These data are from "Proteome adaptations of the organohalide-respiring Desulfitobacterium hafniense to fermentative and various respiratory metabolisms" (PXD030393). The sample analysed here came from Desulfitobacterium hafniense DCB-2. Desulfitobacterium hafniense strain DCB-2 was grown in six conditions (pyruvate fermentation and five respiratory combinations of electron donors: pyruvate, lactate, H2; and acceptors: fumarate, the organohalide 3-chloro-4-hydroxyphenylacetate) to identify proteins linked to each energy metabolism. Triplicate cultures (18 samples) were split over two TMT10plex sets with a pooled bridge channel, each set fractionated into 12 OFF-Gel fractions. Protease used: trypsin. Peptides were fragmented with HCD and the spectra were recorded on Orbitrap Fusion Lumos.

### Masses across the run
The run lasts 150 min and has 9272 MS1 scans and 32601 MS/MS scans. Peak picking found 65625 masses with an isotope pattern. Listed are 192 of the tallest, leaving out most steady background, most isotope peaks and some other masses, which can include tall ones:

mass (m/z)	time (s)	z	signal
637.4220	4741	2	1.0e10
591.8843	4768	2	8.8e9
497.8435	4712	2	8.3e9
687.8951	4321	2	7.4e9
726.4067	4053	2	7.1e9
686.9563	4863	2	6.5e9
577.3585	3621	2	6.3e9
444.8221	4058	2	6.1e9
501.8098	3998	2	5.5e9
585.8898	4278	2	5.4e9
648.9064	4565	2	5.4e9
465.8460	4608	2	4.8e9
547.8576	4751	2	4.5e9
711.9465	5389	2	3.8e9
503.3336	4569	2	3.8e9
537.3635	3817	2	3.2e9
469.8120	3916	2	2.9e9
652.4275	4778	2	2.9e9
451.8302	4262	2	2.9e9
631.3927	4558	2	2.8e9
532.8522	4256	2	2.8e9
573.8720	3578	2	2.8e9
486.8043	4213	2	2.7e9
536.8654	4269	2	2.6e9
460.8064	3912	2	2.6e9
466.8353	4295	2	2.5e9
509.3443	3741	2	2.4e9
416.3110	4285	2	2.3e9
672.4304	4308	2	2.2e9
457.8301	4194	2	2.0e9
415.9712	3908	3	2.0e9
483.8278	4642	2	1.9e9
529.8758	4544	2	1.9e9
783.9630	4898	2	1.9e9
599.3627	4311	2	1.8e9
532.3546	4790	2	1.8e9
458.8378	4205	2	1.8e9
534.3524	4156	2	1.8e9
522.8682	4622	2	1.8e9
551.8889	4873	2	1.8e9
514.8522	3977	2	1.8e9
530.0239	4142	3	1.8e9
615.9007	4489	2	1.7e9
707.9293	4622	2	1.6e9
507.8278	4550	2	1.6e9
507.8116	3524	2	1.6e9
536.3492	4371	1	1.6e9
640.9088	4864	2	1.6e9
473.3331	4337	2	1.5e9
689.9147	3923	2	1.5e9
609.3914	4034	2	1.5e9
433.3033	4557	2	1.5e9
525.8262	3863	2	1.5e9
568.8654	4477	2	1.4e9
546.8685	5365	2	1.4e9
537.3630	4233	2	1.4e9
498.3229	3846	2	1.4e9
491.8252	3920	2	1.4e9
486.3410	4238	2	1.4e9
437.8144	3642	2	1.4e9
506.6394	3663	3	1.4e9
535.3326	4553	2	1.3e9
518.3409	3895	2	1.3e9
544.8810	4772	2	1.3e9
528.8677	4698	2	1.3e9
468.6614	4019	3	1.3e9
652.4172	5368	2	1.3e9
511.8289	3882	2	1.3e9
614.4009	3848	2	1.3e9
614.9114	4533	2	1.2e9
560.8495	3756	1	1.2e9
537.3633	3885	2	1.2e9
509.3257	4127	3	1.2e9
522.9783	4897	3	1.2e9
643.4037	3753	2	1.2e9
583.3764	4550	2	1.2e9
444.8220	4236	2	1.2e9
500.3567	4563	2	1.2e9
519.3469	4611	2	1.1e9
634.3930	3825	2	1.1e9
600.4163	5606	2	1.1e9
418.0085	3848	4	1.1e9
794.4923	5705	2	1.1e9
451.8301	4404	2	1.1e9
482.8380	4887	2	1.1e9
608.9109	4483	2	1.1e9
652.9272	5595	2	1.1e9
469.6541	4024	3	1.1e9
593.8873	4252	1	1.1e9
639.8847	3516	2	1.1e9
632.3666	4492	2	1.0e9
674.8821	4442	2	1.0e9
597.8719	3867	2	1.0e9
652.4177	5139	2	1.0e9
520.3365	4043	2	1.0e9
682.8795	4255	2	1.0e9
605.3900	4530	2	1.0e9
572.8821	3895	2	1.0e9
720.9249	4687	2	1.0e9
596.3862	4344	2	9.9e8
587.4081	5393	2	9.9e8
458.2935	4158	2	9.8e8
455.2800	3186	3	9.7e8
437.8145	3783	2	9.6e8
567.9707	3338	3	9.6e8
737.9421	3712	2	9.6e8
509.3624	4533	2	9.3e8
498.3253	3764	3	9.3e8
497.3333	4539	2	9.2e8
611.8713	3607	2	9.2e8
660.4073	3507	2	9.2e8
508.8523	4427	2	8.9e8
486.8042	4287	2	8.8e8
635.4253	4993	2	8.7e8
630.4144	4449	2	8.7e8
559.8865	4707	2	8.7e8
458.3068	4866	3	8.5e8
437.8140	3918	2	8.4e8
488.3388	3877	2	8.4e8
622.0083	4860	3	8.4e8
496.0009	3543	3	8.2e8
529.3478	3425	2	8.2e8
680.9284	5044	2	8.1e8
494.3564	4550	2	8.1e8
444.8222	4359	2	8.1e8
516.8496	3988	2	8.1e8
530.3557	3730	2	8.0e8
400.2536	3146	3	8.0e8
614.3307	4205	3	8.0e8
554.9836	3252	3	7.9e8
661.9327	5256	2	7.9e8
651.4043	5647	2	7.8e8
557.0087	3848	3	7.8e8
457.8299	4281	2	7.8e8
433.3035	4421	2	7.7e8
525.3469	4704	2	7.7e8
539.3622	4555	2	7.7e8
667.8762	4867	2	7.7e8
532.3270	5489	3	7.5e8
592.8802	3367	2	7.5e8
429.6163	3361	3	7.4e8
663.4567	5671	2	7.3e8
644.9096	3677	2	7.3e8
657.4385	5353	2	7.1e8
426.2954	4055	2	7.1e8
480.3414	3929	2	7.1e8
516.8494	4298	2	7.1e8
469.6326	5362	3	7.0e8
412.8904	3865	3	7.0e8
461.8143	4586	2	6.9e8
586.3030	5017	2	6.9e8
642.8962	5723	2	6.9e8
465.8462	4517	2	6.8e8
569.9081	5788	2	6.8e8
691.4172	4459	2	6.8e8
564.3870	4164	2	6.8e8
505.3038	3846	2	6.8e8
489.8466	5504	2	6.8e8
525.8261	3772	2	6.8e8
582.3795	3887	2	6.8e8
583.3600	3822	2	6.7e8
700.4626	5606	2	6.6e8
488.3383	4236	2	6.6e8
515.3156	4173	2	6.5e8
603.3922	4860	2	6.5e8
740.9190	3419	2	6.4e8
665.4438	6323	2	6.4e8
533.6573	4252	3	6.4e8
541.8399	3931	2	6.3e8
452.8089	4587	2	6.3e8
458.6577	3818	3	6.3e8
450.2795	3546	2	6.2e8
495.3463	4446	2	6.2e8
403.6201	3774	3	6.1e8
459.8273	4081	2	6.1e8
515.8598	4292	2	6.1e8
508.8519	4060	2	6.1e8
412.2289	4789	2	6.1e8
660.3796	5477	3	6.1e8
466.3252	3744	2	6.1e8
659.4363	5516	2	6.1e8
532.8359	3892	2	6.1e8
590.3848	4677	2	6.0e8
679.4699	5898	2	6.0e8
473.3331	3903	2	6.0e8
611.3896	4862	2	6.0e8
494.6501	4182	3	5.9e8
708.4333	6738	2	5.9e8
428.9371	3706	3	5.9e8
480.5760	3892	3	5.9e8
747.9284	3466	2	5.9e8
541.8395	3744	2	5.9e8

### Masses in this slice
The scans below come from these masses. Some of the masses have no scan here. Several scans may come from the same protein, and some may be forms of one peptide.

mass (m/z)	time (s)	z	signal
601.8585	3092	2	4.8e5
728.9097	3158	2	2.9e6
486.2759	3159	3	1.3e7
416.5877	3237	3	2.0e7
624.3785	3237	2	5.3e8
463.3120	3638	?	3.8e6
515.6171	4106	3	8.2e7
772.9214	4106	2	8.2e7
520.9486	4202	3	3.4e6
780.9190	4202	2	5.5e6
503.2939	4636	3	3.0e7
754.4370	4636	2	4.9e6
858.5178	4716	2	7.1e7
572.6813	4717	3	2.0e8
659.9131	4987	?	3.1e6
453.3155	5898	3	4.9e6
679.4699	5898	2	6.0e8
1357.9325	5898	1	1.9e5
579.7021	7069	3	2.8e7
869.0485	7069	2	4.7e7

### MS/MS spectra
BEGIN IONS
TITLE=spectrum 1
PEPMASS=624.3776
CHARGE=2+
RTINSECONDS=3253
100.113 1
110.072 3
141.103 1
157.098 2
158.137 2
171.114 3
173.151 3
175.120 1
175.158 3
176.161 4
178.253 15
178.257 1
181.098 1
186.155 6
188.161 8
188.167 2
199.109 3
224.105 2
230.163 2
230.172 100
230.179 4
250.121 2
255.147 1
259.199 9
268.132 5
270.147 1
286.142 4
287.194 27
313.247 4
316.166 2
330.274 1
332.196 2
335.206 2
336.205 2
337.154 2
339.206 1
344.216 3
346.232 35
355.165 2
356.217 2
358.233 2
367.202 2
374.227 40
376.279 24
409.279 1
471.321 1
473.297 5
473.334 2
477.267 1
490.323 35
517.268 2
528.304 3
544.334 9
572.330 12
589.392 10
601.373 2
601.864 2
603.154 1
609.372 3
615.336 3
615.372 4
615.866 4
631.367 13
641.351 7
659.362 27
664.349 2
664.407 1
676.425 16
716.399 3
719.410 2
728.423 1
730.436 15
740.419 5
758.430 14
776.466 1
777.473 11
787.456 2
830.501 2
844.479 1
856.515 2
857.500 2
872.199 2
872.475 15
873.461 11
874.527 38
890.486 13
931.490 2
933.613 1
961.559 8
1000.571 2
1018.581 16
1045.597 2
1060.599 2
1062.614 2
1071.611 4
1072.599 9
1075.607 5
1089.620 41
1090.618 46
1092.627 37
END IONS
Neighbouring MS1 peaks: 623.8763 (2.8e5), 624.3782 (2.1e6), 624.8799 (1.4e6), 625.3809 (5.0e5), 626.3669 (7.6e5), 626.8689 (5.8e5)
Potential peptides:
#1 [+229.1629]-GSPTSVNK[+229.1629], 99%
Assigned peaks:
| m/z | ion |
|---|---|
| 171.114 | int. PT-CO |
| 181.098 | int. PT-H2O |
| 199.109 | int. PT |
| 230.172 | tag ion |
| 259.199 | a(1) |
| 268.132 | int. SPT-H2O |
| 286.142 | int. SPT |
| 287.194 | b(1) |
| 346.232 | a(2) |
| 356.217 | b(2)-H2O |
| 374.227 | b(2) |
| 376.279 | y(1) |
| 473.297 | y(2)-NH3 |
| 490.323 | y(2) |
| 544.334 | a(4) |
| 572.330 | b(4) |
| 589.392 | y(3) |
| 615.372 | prec-H2O²⁺ |
| 615.866 | prec-NH3²⁺ |
| 631.367 | a(5) |
| 641.351 | b(5)-H2O |
| 659.362 | b(5) |
| 676.425 | y(4) |
| 730.436 | a(6) |
| 740.419 | b(6)-H2O |
| 758.430 | b(6) |
| 777.473 | y(5) |
| 844.479 | a(7) |
| 856.515 | y(6)-H2O |
| 857.500 | y(6)-NH3 |
| 872.475 | b(7) |
| 874.527 | y(6) |
| 961.559 | y(7) |

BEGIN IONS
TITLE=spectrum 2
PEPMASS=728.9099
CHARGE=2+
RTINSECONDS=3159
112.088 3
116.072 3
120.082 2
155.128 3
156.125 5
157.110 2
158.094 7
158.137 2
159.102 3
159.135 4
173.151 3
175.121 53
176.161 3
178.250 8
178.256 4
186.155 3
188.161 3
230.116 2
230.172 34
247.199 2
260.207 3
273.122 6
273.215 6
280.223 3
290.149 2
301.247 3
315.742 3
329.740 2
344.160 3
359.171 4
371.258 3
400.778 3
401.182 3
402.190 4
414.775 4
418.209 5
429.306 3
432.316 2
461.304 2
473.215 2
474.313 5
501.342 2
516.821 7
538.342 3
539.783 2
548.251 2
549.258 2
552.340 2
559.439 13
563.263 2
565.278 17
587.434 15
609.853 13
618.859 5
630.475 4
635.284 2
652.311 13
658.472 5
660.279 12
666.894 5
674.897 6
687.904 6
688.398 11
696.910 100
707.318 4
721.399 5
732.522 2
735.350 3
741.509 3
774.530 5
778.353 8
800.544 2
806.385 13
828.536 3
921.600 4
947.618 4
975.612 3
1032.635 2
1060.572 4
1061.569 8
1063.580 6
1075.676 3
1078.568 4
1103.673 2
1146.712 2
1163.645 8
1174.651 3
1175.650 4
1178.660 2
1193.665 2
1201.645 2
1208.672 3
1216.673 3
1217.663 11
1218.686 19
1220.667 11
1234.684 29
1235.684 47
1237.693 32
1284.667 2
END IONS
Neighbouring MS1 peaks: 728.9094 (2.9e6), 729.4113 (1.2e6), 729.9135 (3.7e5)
Potential peptides:
#1 [+229.1629]-K[+229.1629]AM[+15.9949]SFGADR, 99%
Assigned peaks:
| m/z | ion |
|---|---|
| 112.088 | immonium R-NH3 |
| 120.082 | immonium F |
| 157.110 | y(1)-H2O |
| 158.094 | y(1)-NH3 |
| 175.121 | y(1) |
| 230.172 | tag ion |
| 273.122 | y(2)-NH3 |
| 290.149 | y(2) |
| 344.160 | y(3)-NH3 |
| 401.182 | y(4)-NH3 |
| 418.209 | y(4) |
| 548.251 | y(5)-NH3 |
| 559.439 | a(1) |
| 565.278 | y(5) |
| 587.434 | b(1) |
| 630.475 | a(2) |
| 635.284 | y(6)-NH3 |
| 652.311 | y(6) |
| 658.472 | b(2) |
| 696.910 | prec-CH4SO²⁺ |
| 735.350 | y(7)-CH4SO |
| 741.509 | b(3)-CH4SO |
| 806.385 | y(8)-CH4SO |
| 828.536 | b(4)-CH4SO |
| 975.612 | b(5)-CH4SO |
| 1032.635 | b(6)-CH4SO |
| 1103.673 | b(7)-CH4SO |

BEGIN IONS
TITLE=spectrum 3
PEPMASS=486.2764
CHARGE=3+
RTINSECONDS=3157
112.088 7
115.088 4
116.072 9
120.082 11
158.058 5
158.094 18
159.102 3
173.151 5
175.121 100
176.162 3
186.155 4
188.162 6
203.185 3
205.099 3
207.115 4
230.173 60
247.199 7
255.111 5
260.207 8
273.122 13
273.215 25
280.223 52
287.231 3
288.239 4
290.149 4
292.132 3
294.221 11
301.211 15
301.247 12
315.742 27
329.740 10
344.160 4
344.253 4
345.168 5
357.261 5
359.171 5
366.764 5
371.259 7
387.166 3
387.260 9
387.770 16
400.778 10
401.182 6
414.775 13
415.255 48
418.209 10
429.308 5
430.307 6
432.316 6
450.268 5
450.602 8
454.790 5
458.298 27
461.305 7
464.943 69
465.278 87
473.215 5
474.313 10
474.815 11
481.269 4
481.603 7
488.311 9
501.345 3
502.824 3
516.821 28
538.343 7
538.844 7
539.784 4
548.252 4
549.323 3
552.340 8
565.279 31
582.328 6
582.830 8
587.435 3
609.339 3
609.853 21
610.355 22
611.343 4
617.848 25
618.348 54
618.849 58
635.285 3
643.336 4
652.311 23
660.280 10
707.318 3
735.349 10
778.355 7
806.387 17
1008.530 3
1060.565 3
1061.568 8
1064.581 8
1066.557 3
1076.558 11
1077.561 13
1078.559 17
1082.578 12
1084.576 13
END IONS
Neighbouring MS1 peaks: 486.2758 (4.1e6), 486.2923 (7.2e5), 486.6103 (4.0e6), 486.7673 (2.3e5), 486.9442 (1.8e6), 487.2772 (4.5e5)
Same neutral mass as scan 2, at another charge and at about the same time. Recurring here: that scan's b(1), y(1), y(2), y(4), y(5) and y(6).
Potential peptides:
#1 [+229.1629]-K[+229.1629]AM[+15.9949]SFGADR, 99%
Assigned peaks:
| m/z | ion |
|---|---|
| 112.088 | immonium R-NH3 |
| 120.082 | immonium F |
| 158.094 | y(1)-NH3 |
| 175.121 | y(1) |
| 230.173 | tag ion |
| 273.122 | y(2)-NH3 |
| 290.149 | y(2) |
| 294.221 | b(1)²⁺ |
| 329.740 | b(2)²⁺ |
| 344.160 | y(3)-NH3 |
| 401.182 | y(4)-NH3 |
| 418.209 | y(4) |
| 464.943 | prec-CH4SO³⁺ |
| 465.278 | prec-CH4SO³⁺ iso1 |
| 548.252 | y(5)-NH3 |
| 565.279 | y(5) |
| 587.435 | b(1) |
| 635.285 | y(6)-NH3 |
| 652.311 | y(6) |
| 735.349 | y(7)-CH4SO |
| 806.387 | y(8)-CH4SO |

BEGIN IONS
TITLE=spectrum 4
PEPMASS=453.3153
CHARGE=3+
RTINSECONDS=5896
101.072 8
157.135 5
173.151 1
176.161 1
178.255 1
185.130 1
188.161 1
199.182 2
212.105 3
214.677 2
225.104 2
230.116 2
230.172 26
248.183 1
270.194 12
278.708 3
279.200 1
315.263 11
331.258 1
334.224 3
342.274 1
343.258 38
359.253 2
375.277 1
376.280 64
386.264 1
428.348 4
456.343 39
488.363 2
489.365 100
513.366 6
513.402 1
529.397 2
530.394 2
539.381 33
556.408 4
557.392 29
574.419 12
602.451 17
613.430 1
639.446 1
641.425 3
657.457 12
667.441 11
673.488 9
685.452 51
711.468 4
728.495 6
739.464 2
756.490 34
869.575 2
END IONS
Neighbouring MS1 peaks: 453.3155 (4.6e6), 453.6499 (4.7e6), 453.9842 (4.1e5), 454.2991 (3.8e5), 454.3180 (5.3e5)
Potential peptides:
#1 [+229.1629]-IITQAILK[+229.1629], 99%
Assigned peaks:
| m/z | ion |
|---|---|
| 101.072 | immonium Q |
| 157.135 | int. AI-CO |
| 185.130 | int. AI |
| 212.105 | int. TQ-H2O |
| 230.116 | int. TQ |
| 230.172 | tag ion |
| 315.263 | a(1) |
| 343.258 | b(1) |
| 359.253 | y(1)-NH3 |
| 376.280 | y(1) |
| 428.348 | a(2) |
| 456.343 | b(2) |
| 489.365 | y(2) |
| 529.397 | a(3) |
| 539.381 | b(3)-H2O |
| 557.392 | b(3) |
| 602.451 | y(3) |
| 657.457 | a(4) |
| 667.441 | b(4)-H2O |
| 673.488 | y(4) |
| 685.452 | b(4) |
| 728.495 | a(5) |
| 739.464 | b(5)-NH3 |
| 756.490 | b(5) |
| 869.575 | b(6) |

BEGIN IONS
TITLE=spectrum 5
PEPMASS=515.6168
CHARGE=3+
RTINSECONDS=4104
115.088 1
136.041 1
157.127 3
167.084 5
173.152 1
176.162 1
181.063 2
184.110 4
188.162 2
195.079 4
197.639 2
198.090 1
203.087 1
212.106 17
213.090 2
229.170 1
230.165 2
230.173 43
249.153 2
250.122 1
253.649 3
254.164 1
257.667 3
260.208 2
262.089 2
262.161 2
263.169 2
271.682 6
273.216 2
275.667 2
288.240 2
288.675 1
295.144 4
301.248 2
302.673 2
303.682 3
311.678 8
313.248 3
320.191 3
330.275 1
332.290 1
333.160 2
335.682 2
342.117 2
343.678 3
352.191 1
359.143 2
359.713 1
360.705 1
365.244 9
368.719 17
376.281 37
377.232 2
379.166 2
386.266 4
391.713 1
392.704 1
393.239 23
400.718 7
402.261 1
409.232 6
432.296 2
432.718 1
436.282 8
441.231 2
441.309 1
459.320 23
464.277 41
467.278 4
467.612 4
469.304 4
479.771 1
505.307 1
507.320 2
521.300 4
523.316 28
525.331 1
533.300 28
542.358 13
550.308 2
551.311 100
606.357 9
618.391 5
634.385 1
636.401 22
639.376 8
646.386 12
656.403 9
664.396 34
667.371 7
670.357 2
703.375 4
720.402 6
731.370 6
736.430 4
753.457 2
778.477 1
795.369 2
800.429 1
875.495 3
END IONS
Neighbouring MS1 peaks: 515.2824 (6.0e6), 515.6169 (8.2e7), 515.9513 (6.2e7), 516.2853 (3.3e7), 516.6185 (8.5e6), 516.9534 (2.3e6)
Potential peptides:
#1 [+229.1629]-YASLPNM[+15.9949]M[+15.9949]K[+229.1629], 99%
Assigned peaks:
| m/z | ion |
|---|---|
| 184.110 | int. PN-CO |
| 212.106 | int. PN |
| 230.165 | y(2)-CH4SO²⁺ |
| 230.173 | tag ion |
| 253.649 | y(2)-NH3²⁺ |
| 262.089 | int. NM[+15.9949] |
| 262.161 | y(2)²⁺ |
| 303.682 | y(3)-CH4SO²⁺ |
| 335.682 | y(3)²⁺ |
| 359.143 | int. PNM[+15.9949] |
| 360.705 | y(4)-CH4SO²⁺ |
| 365.244 | a(1) |
| 376.281 | y(1) |
| 392.704 | y(4)²⁺ |
| 393.239 | b(1) |
| 409.232 | y(5)-CH4SO²⁺ |
| 432.718 | y(5)-NH3²⁺ |
| 436.282 | a(2) |
| 441.231 | y(5)²⁺ |
| 459.320 | y(2)-CH4SO |
| 464.277 | b(2) |
| 505.307 | y(2)-H2O |
| 523.316 | y(2) |
| 533.300 | b(3)-H2O |
| 551.311 | b(3) |
| 606.357 | y(3)-CH4SO |
| 636.401 | a(4) |
| 646.386 | b(4)-H2O |
| 664.396 | b(4) |
| 670.357 | y(3) |
| 720.402 | y(4)-CH4SO |
| 875.495 | b(6) |

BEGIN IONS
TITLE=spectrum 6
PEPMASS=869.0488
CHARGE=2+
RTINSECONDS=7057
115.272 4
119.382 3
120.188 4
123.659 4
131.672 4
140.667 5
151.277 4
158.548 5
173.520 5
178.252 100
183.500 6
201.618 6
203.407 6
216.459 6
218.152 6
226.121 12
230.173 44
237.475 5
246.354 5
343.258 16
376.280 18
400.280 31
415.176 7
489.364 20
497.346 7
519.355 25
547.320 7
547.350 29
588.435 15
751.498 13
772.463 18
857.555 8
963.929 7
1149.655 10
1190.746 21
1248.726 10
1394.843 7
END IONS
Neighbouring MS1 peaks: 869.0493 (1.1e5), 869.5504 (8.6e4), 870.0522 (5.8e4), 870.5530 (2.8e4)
Potential peptides:
#1 [+229.1629]-LGFPQLTYVIK[+229.1629], 99%
Assigned peaks:
| m/z | ion |
|---|---|
| 226.121 | int. PQ |
| 230.173 | tag ion |
| 343.258 | b(1) |
| 376.280 | y(1) |
| 400.280 | b(2) |
| 489.364 | y(2) |
| 519.355 | a(3) |
| 547.350 | b(3) |
| 588.435 | y(3) |
| 751.498 | y(4) |
| 772.463 | b(5) |
| 1149.655 | b(8) |
| 1190.746 | y(8) |
| 1248.726 | b(9) |
| 1394.843 | y(10) |

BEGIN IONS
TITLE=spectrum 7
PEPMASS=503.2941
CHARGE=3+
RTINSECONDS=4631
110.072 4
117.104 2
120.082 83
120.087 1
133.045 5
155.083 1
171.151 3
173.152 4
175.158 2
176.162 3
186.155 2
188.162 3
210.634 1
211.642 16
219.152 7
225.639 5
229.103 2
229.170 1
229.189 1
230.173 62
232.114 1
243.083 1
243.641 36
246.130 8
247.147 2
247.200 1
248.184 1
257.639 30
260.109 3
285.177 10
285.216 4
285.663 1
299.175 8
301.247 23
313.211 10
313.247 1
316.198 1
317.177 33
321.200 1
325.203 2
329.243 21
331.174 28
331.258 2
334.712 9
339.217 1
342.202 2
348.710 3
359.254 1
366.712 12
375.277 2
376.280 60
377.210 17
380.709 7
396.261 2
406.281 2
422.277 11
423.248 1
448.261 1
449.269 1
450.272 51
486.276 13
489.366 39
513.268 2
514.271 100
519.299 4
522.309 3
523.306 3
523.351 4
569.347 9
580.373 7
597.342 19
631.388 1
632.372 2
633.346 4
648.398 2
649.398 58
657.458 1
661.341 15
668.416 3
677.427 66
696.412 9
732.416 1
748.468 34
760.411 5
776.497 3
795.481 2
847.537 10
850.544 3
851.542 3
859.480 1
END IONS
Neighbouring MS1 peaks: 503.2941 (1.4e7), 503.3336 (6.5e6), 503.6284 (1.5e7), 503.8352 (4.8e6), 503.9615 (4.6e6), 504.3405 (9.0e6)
Potential peptides:
#1 [+229.1629]-M[+15.9949]HFVVC[+57.0215]LK[+229.1629], 99%
Assigned peaks:
| m/z | ion |
|---|---|
| 110.072 | immonium H |
| 120.082 | immonium F |
| 133.045 | immonium C(cam) |
| 219.152 | int. FV-CO |
| 230.173 | tag ion |
| 232.114 | int. VC[+57.0215]-CO |
| 247.147 | int. FV |
| 257.639 | b(2)²⁺ |
| 260.109 | int. VC[+57.0215] |
| 325.203 | y(3)²⁺ |
| 331.174 | b(3)²⁺ |
| 359.254 | y(1)-NH3 |
| 376.280 | y(1) |
| 377.210 | b(1) |
| 380.709 | b(4)²⁺ |
| 450.272 | b(2)-CH4SO |
| 486.276 | a(2) |
| 489.366 | y(2) |
| 514.271 | b(2) |
| 597.342 | b(3)-CH4SO |
| 631.388 | y(3)-H2O |
| 632.372 | y(3)-NH3 |
| 633.346 | a(3) |
| 649.398 | y(3) |
| 661.341 | b(3) |
| 696.412 | b(4)-CH4SO |
| 732.416 | a(4) |
| 748.468 | y(4) |
| 760.411 | b(4) |
| 795.481 | b(5)-CH4SO |
| 847.537 | y(5) |
| 859.480 | b(5) |

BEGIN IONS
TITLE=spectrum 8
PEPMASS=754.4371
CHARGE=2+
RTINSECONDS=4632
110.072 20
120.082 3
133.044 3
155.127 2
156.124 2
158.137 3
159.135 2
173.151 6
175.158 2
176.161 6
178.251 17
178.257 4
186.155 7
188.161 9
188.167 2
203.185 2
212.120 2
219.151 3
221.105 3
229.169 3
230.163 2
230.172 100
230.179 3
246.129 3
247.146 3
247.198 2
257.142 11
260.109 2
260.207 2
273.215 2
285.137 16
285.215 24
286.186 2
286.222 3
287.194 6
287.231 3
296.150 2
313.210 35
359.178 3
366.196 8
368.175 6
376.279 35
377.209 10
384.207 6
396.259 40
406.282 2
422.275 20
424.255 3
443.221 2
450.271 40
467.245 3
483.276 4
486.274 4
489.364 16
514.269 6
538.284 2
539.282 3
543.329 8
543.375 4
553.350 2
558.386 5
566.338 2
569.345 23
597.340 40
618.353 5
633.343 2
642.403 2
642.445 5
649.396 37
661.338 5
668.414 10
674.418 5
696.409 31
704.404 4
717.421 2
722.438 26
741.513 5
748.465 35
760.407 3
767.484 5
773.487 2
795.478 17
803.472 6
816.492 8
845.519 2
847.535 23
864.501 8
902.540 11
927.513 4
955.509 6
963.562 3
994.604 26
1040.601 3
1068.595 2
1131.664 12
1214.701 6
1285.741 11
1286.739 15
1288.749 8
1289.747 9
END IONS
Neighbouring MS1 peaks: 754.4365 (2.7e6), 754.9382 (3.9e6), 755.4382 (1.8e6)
Same neutral mass as scan 7, at another charge and at about the same time. Recurring here: scan 7's b(2), b(3), b(4), y(1), y(2), y(3), y(4) and y(5).
Potential peptides:
#1 [+229.1629]-M[+15.9949]HFVVC[+57.0215]LK[+229.1629], 99%
Assigned peaks:
| m/z | ion |
|---|---|
| 110.072 | immonium H |
| 120.082 | immonium F |
| 133.044 | immonium C(cam) |
| 230.172 | tag ion |
| 359.178 | int. VVC[+57.0215] |
| 376.279 | y(1) |
| 377.209 | b(1) |
| 384.207 | int. HFV |
| 450.271 | b(2)-CH4SO |
| 483.276 | int. HFVV |
| 486.274 | a(2) |
| 489.364 | y(2) |
| 514.269 | b(2) |
| 566.338 | y(7)²⁺ |
| 597.340 | b(3)-CH4SO |
| 633.343 | a(3) |
| 649.396 | y(3) |
| 661.338 | b(3) |
| 696.409 | b(4)-CH4SO |
| 722.438 | prec-CH4SO²⁺ |
| 748.465 | y(4) |
| 760.407 | b(4) |
| 795.478 | b(5)-CH4SO |
| 847.535 | y(5) |
| 955.509 | b(6)-CH4SO |
| 994.604 | y(6) |
| 1068.595 | b(7)-CH4SO |
| 1131.664 | y(7) |

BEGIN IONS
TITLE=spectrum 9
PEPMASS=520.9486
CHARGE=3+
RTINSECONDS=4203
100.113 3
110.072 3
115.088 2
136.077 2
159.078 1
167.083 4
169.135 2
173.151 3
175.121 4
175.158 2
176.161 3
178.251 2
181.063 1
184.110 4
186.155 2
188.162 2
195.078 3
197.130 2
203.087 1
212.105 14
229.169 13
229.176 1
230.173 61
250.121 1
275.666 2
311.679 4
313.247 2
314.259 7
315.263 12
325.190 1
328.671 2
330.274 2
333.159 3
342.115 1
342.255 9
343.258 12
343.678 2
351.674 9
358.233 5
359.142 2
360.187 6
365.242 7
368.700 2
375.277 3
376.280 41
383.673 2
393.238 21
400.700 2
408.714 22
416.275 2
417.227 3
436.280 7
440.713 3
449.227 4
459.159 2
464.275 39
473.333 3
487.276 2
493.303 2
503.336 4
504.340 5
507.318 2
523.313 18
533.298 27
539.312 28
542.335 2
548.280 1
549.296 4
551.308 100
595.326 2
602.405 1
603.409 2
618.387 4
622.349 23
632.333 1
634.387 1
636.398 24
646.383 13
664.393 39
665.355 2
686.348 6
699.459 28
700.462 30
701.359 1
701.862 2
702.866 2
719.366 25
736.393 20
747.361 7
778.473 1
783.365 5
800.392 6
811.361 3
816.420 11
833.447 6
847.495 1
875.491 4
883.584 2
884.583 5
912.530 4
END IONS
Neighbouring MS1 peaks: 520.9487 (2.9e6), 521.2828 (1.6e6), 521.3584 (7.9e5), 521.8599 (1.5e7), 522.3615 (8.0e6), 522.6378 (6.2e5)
Relative to scan 5, this peptide measures about 16.00 Da heavier. Shared peaks include scan 5's b(1), b(2), b(3), b(4), b(6) and y(1). Moved by the same mass, divided by the ion's charge: that scan's y(2) to 539.312, y(3) to 686.348, y(3)²⁺ to 343.678, y(4)²⁺ to 400.700, y(5)²⁺ to 449.227.
Potential peptides:
#1 [+229.1629]-YASLPNM[+15.9949]M[+31.9898]K[+229.1629], 90%
Assigned peaks:
| m/z | ion |
|---|---|
| 136.077 | immonium Y |
| 159.078 | int. AS |
| 184.110 | int. PN-CO |
| 212.105 | int. PN |
| 230.173 | tag ion |
| 311.679 | y(3)-CH4SO²⁺ |
| 325.190 | int. LPN |
| 343.678 | y(3)²⁺ |
| 359.142 | int. PNM[+15.9949] |
| 365.242 | a(1) |
| 368.700 | y(4)-CH4SO²⁺ |
| 376.280 | y(1) |
| 393.238 | b(1) |
| 400.700 | y(4)²⁺ |
| 417.227 | y(5)-CH4SO²⁺ |
| 436.280 | a(2) |
| 440.713 | y(5)-NH3²⁺ |
| 449.227 | y(5)²⁺ |
| 464.275 | b(2) |
| 523.313 | a(3) |
| 533.298 | b(3)-H2O |
| 539.312 | y(2) |
| 551.308 | b(3) |
| 622.349 | y(3)-CH4SO |
| 636.398 | a(4) |
| 646.383 | b(4)-H2O |
| 664.393 | b(4) |
| 686.348 | y(3) |
| 736.393 | y(4)-CH4SO |
| 783.365 | y(4)-NH3 |
| 800.392 | y(4) |
| 833.447 | y(5)-CH4SO |
| 847.495 | a(6) |
| 875.491 | b(6) |

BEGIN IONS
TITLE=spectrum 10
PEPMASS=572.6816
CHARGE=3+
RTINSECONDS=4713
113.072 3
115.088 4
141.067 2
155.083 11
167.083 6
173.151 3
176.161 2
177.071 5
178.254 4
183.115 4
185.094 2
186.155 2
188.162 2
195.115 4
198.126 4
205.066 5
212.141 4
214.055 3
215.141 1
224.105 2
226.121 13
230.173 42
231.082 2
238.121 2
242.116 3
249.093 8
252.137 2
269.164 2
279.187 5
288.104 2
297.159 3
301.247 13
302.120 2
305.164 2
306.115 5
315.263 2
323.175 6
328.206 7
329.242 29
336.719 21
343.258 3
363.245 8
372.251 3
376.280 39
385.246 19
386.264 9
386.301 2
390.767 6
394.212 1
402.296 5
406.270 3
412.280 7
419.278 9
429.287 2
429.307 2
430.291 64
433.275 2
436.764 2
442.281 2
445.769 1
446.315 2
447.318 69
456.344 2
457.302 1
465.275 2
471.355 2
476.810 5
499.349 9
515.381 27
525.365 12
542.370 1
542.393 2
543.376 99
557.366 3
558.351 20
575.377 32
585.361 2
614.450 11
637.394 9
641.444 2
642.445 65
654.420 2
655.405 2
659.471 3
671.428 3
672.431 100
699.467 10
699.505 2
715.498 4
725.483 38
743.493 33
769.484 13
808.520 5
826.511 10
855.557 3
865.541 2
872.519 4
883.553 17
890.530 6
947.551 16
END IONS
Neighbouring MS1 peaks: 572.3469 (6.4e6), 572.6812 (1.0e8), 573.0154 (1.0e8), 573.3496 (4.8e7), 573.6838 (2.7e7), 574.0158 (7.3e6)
Potential peptides:
#1 [+229.1629]-VTIVTM[+15.9949]GPPQAK[+229.1629], 99%
Assigned peaks:
| m/z | ion |
|---|---|
| 155.083 | int. GP |
| 177.071 | int. M[+15.9949]G-CO |
| 195.115 | int. PP |
| 198.126 | int. PQ-CO |
| 205.066 | int. M[+15.9949]G |
| 215.141 | int. TI |
| 226.121 | int. PQ |
| 230.173 | tag ion |
| 231.082 | int. TM[+15.9949]-H2O |
| 249.093 | int. TM[+15.9949] |
| 252.137 | int. GPP |
| 288.104 | int. TM[+15.9949]G-H2O |
| 297.159 | int. PQA |
| 301.247 | a(1) |
| 302.120 | int. M[+15.9949]GP |
| 306.115 | int. TM[+15.9949]G |
| 323.175 | int. PPQ |
| 328.206 | y(4)-NH3²⁺ |
| 329.242 | b(1) |
| 336.719 | y(4)²⁺ |
| 376.280 | y(1) |
| 385.246 | y(5)²⁺ |
| 394.212 | int. PPQA |
| 402.296 | a(2) |
| 412.280 | b(2)-H2O |
| 429.307 | y(2)-H2O |
| 430.291 | b(2) |
| 447.318 | y(2) |
| 515.381 | a(3) |
| 525.365 | b(3)-H2O |
| 543.376 | b(3) |
| 557.366 | y(3)-H2O |
| 558.351 | y(3)-NH3 |
| 575.377 | y(3) |
| 614.450 | a(4) |
| 642.445 | b(4) |
| 654.420 | y(4)-H2O |
| 655.405 | y(4)-NH3 |
| 672.431 | y(4) |
| 715.498 | a(5) |
| 725.483 | b(5)-H2O |
| 743.493 | b(5) |
| 769.484 | y(5) |
| 826.511 | y(6) |
| 872.519 | b(6)-H2O |
| 883.553 | b(7)-CH4SO |
| 890.530 | b(6) |
| 947.551 | b(7) |

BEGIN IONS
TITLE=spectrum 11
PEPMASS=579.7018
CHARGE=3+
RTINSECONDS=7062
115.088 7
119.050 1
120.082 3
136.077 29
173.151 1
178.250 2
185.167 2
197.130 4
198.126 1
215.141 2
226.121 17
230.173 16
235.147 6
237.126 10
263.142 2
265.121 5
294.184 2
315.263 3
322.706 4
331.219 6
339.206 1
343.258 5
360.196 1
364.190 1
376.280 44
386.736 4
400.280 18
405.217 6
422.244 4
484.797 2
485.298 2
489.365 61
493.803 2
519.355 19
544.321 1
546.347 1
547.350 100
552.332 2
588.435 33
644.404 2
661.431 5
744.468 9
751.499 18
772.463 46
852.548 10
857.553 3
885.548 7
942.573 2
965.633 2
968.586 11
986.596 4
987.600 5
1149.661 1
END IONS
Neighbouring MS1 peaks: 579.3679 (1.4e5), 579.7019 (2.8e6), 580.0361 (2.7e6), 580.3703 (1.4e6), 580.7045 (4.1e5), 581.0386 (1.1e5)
The same neutral mass as scan 6, at another charge and at about the same time. Recurring here: that scan's b(2), b(3), b(5), b(8), y(1), y(2), y(3) and y(4).
Potential peptides:
#1 [+229.1629]-LGFPQLTYVIK[+229.1629], 99%
Assigned peaks:
| m/z | ion |
|---|---|
| 120.082 | immonium F |
| 136.077 | immonium Y |
| 197.130 | int. LT-H2O |
| 198.126 | int. PQ-CO |
| 215.141 | int. LT |
| 226.121 | int. PQ |
| 230.173 | tag ion |
| 235.147 | int. YV-CO |
| 237.126 | int. TY-CO |
| 263.142 | int. YV |
| 265.121 | int. TY |
| 315.263 | a(1) |
| 339.206 | int. PQL |
| 343.258 | b(1) |
| 364.190 | int. TYV |
| 376.280 | y(1) |
| 400.280 | b(2) |
| 489.365 | y(2) |
| 519.355 | a(3) |
| 547.350 | b(3) |
| 588.435 | y(3) |
| 644.404 | b(4) |
| 744.468 | a(5) |
| 751.499 | y(4) |
| 772.463 | b(5) |
| 852.548 | y(5) |
| 857.553 | a(6) |
| 885.548 | b(6) |
| 965.633 | y(6) |
| 968.586 | b(7)-H2O |
| 986.596 | b(7) |
| 987.600 | b(7) iso1 |
| 1149.661 | b(8) |

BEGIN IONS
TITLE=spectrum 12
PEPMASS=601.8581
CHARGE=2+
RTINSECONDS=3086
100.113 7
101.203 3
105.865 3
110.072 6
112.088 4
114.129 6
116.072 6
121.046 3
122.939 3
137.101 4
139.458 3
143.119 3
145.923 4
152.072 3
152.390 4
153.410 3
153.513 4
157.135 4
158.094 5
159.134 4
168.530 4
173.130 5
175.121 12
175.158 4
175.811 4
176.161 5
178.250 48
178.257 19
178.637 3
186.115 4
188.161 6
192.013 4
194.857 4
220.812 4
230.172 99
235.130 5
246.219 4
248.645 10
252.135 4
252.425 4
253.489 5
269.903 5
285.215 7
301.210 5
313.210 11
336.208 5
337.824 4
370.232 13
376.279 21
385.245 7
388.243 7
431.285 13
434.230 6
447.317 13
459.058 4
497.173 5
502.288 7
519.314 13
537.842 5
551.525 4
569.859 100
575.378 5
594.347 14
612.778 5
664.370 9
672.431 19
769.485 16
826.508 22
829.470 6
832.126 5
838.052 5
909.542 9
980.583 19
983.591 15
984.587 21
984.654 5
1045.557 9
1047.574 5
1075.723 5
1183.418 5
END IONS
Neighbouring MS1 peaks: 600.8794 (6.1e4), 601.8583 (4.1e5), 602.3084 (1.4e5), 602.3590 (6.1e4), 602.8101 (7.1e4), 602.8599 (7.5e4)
Against scan 10, the neutral mass is about 513.32 Da lighter. The peaks in common include that scan's y(1), y(2), y(3), y(4), y(5), y(5)²⁺ and y(6). Shifted by that mass: scan 10's b(7) to 434.230 (b(2) here).
Potential peptides:
#1 [+229.1629]-M[+15.9949]GPPQAK[+229.1629], 90%
Assigned peaks:
| m/z | ion |
|---|---|
| 230.172 | tag ion |
| 370.232 | b(2)-CH4SO |
| 376.279 | y(1) |
| 385.245 | y(5)²⁺ |
| 434.230 | b(2) |
| 447.317 | y(2) |
| 569.859 | prec-CH4SO²⁺ |
| 575.378 | y(3) |
| 672.431 | y(4) |
| 769.485 | y(5) |
| 826.508 | y(6) |

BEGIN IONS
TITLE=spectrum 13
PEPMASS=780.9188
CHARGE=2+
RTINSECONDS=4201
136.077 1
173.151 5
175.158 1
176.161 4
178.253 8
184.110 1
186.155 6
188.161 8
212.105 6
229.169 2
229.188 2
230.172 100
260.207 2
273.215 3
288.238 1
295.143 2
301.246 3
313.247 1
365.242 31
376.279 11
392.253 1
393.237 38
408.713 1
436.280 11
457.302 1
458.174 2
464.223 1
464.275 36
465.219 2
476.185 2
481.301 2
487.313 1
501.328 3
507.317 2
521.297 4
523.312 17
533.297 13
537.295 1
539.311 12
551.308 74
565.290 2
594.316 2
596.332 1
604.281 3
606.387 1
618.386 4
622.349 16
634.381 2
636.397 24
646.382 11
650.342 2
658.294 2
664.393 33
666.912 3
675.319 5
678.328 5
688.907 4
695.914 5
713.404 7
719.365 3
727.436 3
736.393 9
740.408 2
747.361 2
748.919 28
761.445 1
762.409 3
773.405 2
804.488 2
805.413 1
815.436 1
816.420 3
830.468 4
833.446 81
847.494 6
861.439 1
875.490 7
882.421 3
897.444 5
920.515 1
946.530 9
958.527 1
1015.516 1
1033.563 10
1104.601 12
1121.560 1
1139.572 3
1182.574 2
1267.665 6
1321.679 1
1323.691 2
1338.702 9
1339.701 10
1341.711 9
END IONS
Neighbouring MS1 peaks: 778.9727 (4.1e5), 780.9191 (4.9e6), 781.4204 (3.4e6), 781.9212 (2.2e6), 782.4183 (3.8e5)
Same neutral mass as scan 9, at another charge and at about the same time. A modification may sit on another residue here, which would move the fragments between the two sites. Recurring here: scan 9's b(1), b(2), b(3), b(4), b(6) and y(1).
Potential peptides:
#1 [+229.1629]-YASLPNM[+31.9898]M[+15.9949]K[+229.1629], 90%
Assigned peaks:
| m/z | ion |
|---|---|
| 136.077 | immonium Y |
| 230.172 | tag ion |
| 365.242 | a(1) |
| 376.279 | y(1) |
| 393.237 | b(1) |
| 436.280 | a(2) |
| 464.275 | b(2) |
| 523.312 | y(2) |
| 533.297 | b(3)-H2O |
| 551.308 | b(3) |
| 622.349 | y(3)-CH4SO |
| 636.397 | a(4) |
| 646.382 | b(4)-H2O |
| 664.393 | b(4) |
| 736.393 | y(4)-CH4SO |
| 748.919 | prec-CH4SO²⁺ |
| 761.445 | b(5) |
| 833.446 | y(5)-CH4SO |
| 847.494 | a(6) |
| 875.490 | b(6) |
| 897.444 | y(5) |
| 946.530 | y(6)-CH4SO |
| 1033.563 | y(7)-CH4SO |
| 1104.601 | y(8)-CH4SO |
| 1121.560 | b(8)-CH4SO |

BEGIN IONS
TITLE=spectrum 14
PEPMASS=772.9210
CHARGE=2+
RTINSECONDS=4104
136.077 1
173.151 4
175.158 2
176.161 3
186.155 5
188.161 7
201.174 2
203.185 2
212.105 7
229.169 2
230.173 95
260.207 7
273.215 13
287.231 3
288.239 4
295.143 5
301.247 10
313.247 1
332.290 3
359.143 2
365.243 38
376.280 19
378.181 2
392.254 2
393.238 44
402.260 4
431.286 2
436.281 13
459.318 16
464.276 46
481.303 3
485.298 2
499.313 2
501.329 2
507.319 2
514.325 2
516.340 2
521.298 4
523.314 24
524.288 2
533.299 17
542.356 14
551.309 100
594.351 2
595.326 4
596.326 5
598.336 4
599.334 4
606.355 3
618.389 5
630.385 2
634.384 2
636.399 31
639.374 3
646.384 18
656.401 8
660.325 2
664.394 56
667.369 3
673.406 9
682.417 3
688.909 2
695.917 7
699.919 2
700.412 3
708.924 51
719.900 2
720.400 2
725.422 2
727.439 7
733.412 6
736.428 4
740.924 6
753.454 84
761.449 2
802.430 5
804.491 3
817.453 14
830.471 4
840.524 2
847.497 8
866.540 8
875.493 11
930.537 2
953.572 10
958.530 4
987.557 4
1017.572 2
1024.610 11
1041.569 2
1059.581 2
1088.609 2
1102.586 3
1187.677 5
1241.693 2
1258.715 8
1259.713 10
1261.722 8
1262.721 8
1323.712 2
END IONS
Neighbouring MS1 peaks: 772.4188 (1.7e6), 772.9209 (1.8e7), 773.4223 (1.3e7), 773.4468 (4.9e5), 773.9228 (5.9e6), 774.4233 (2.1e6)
Same neutral mass as scan 5, at another charge and at about the same time. The peaks in common include that scan's b(1), b(2), b(3), b(4), b(6), y(1) and y(2).
Potential peptides:
#1 [+229.1629]-YASLPNM[+15.9949]M[+15.9949]K[+229.1629], 99%
Assigned peaks:
| m/z | ion |
|---|---|
| 136.077 | immonium Y |
| 230.173 | tag ion |
| 359.143 | int. PNM[+15.9949] |
| 365.243 | a(1) |
| 376.280 | y(1) |
| 393.238 | b(1) |
| 436.281 | a(2) |
| 459.318 | y(2)-CH4SO |
| 464.276 | b(2) |
| 523.314 | y(2) |
| 533.299 | b(3)-H2O |
| 551.309 | b(3) |
| 606.355 | y(3)-CH4SO |
| 636.399 | a(4) |
| 646.384 | b(4)-H2O |
| 664.394 | b(4) |
| 720.400 | y(4)-CH4SO |
| 740.924 | prec-CH4SO²⁺ |
| 761.449 | b(5) |
| 817.453 | y(5)-CH4SO |
| 847.497 | a(6) |
| 875.493 | b(6) |
| 930.537 | y(6)-CH4SO |
| 958.530 | b(7)-CH4SO |
| 1017.572 | y(7)-CH4SO |
| 1088.609 | y(8)-CH4SO |

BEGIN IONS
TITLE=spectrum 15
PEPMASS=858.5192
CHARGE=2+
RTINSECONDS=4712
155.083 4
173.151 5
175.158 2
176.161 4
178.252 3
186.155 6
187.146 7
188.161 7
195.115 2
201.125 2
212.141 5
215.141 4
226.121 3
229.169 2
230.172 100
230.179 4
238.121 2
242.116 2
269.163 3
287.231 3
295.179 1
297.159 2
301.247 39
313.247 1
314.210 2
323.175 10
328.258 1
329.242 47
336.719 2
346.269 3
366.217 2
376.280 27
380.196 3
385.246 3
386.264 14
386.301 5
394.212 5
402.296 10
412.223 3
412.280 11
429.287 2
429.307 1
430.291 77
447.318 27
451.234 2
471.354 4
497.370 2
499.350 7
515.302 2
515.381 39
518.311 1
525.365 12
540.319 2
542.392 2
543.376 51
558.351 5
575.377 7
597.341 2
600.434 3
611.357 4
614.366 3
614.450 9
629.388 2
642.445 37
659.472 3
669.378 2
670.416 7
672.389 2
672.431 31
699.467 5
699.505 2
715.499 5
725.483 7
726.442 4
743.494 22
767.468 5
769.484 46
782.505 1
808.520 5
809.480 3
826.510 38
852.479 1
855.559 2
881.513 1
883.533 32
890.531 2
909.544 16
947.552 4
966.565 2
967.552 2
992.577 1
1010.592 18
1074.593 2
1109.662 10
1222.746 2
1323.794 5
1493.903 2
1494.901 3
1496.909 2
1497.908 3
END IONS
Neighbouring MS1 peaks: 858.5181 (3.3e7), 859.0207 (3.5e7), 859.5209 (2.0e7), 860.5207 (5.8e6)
Same neutral mass as scan 10, at another charge and at about the same time. The peaks in common include scan 10's b(6), b(7), y(1), y(2), y(3), y(4), y(5) and y(6).
Potential peptides:
#1 [+229.1629]-VTIVTM[+15.9949]GPPQAK[+229.1629], 99%
Assigned peaks:
| m/z | ion |
|---|---|
| 155.083 | int. GP |
| 187.146 | int. TI-CO |
| 195.115 | int. PP |
| 201.125 | int. VT |
| 215.141 | int. TI |
| 226.121 | int. PQ |
| 230.172 | tag ion |
| 297.159 | int. PQA |
| 301.247 | a(1) |
| 314.210 | int. TIV |
| 323.175 | int. PPQ |
| 329.242 | b(1) |
| 376.280 | y(1) |
| 380.196 | int. GPPQ |
| 394.212 | int. PPQA |
| 402.296 | a(2) |
| 412.280 | b(2)-H2O |
| 429.307 | y(2)-H2O |
| 430.291 | b(2) |
| 447.318 | y(2) |
| 515.381 | a(3) |
| 525.365 | b(3)-H2O |
| 543.376 | b(3) |
| 558.351 | y(3)-NH3 |
| 575.377 | y(3) |
| 614.450 | a(4) |
| 642.445 | b(4) |
| 672.431 | y(4) |
| 715.499 | a(5) |
| 725.483 | b(5)-H2O |
| 743.494 | b(5) |
| 769.484 | y(5) |
| 809.480 | y(6)-NH3 |
| 826.510 | y(6) |
| 890.531 | b(6) |
| 909.544 | y(7)-CH4SO |
| 947.552 | b(7) |
| 1010.592 | y(8)-CH4SO |
| 1074.593 | y(8) |
| 1109.662 | y(9)-CH4SO |
| 1222.746 | y(10)-CH4SO |
| 1323.794 | y(11)-CH4SO |

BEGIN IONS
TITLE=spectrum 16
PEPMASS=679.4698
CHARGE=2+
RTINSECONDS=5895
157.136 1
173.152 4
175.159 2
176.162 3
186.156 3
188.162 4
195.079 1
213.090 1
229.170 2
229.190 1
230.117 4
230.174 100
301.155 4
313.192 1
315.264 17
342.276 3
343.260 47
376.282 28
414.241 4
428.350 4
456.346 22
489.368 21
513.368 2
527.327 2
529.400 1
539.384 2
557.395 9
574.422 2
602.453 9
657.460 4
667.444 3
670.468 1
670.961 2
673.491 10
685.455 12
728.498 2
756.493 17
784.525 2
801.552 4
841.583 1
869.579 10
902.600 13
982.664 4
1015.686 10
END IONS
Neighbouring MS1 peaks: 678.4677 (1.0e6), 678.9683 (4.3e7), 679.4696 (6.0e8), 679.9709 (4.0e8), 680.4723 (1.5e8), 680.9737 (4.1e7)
Same neutral mass as scan 4, in a different charge state and at about the same time. The peaks in common include that scan's b(3), b(4), b(5), b(6), y(1), y(2), y(3) and y(4).
Potential peptides:
#1 [+229.1629]-IITQAILK[+229.1629], 99%
Assigned peaks:
| m/z | ion |
|---|---|
| 230.117 | int. TQ |
| 230.174 | tag ion |
| 301.155 | int. TQA |
| 313.192 | int. QAI |
| 315.264 | a(1) |
| 343.260 | b(1) |
| 376.282 | y(1) |
| 414.241 | int. ITQA |
| 428.350 | a(2) |
| 456.346 | b(2) |
| 489.368 | y(2) |
| 529.400 | a(3) |
| 539.384 | b(3)-H2O |
| 557.395 | b(3) |
| 602.453 | y(3) |
| 657.460 | a(4) |
| 667.444 | b(4)-H2O |
| 670.468 | prec-H2O²⁺ |
| 670.961 | prec-NH3²⁺ |
| 673.491 | y(4) |
| 685.455 | b(4) |
| 728.498 | a(5) |
| 756.493 | b(5) |
| 784.525 | y(5)-NH3 |
| 801.552 | y(5) |
| 841.583 | a(6) |
| 869.579 | b(6) |
| 902.600 | y(6) |
| 982.664 | b(7) |
| 1015.686 | y(7) |

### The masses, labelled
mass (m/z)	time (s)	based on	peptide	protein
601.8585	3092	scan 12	[+229.1629]-M[+15.9949]GPPQAK[+229.1629]	Electron transfer flavoprotein small subunit (B8FX81)
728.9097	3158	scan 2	[+229.1629]-K[+229.1629]AM[+15.9949]SFGADR	Electron transfer flavoprotein small subunit (B8FX81)
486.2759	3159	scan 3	[+229.1629]-K[+229.1629]AM[+15.9949]SFGADR	Electron transfer flavoprotein small subunit (B8FX81)
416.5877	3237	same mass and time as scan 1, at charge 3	[+229.1629]-GSPTSVNK[+229.1629]	Electron transfer flavoprotein small subunit (B8FX81)
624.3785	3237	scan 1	[+229.1629]-GSPTSVNK[+229.1629]	Electron transfer flavoprotein small subunit (B8FX81)
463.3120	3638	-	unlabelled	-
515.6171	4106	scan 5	[+229.1629]-YASLPNM[+15.9949]M[+15.9949]K[+229.1629]	Electron transfer flavoprotein small subunit (B8FX81)
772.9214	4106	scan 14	[+229.1629]-YASLPNM[+15.9949]M[+15.9949]K[+229.1629]	Electron transfer flavoprotein small subunit (B8FX81)
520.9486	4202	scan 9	[+229.1629]-YASLPNM[+15.9949]M[+31.9898]K[+229.1629]	Electron transfer flavoprotein small subunit (B8FX81)
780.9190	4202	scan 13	[+229.1629]-YASLPNM[+31.9898]M[+15.9949]K[+229.1629]	Electron transfer flavoprotein small subunit (B8FX81)
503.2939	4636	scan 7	[+229.1629]-M[+15.9949]HFVVC[+57.0215]LK[+229.1629]	Electron transfer flavoprotein small subunit (B8FX81)
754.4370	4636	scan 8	[+229.1629]-M[+15.9949]HFVVC[+57.0215]LK[+229.1629]	Electron transfer flavoprotein small subunit (B8FX81)
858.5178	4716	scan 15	[+229.1629]-VTIVTM[+15.9949]GPPQAK[+229.1629]	Electron transfer flavoprotein small subunit (B8FX81)
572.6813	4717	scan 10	[+229.1629]-VTIVTM[+15.9949]GPPQAK[+229.1629]	Electron transfer flavoprotein small subunit (B8FX81)
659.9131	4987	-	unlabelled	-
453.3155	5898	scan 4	[+229.1629]-IITQAILK[+229.1629]	Electron transfer flavoprotein small subunit (B8FX81)
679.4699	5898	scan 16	[+229.1629]-IITQAILK[+229.1629]	Electron transfer flavoprotein small subunit (B8FX81)
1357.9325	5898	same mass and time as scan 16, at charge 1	[+229.1629]-IITQAILK[+229.1629]	Electron transfer flavoprotein small subunit (B8FX81)
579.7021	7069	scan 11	[+229.1629]-LGFPQLTYVIK[+229.1629]	Electron transfer flavoprotein small subunit (B8FX81)
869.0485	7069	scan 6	[+229.1629]-LGFPQLTYVIK[+229.1629]	Electron transfer flavoprotein small subunit (B8FX81)

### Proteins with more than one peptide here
- Scans 1, 2, 3, 4, 5, 6, 7, 8, 9, 10, 11, 12, 13, 14, 15 and 16: 8 peptides of Electron transfer flavoprotein small subunit (Dhaf_2776, B8FX81). These scans cover residues 1-8, 56-67, 72-80, 100-107, 139-149, 190-198 and 223-230 of its 277 residues.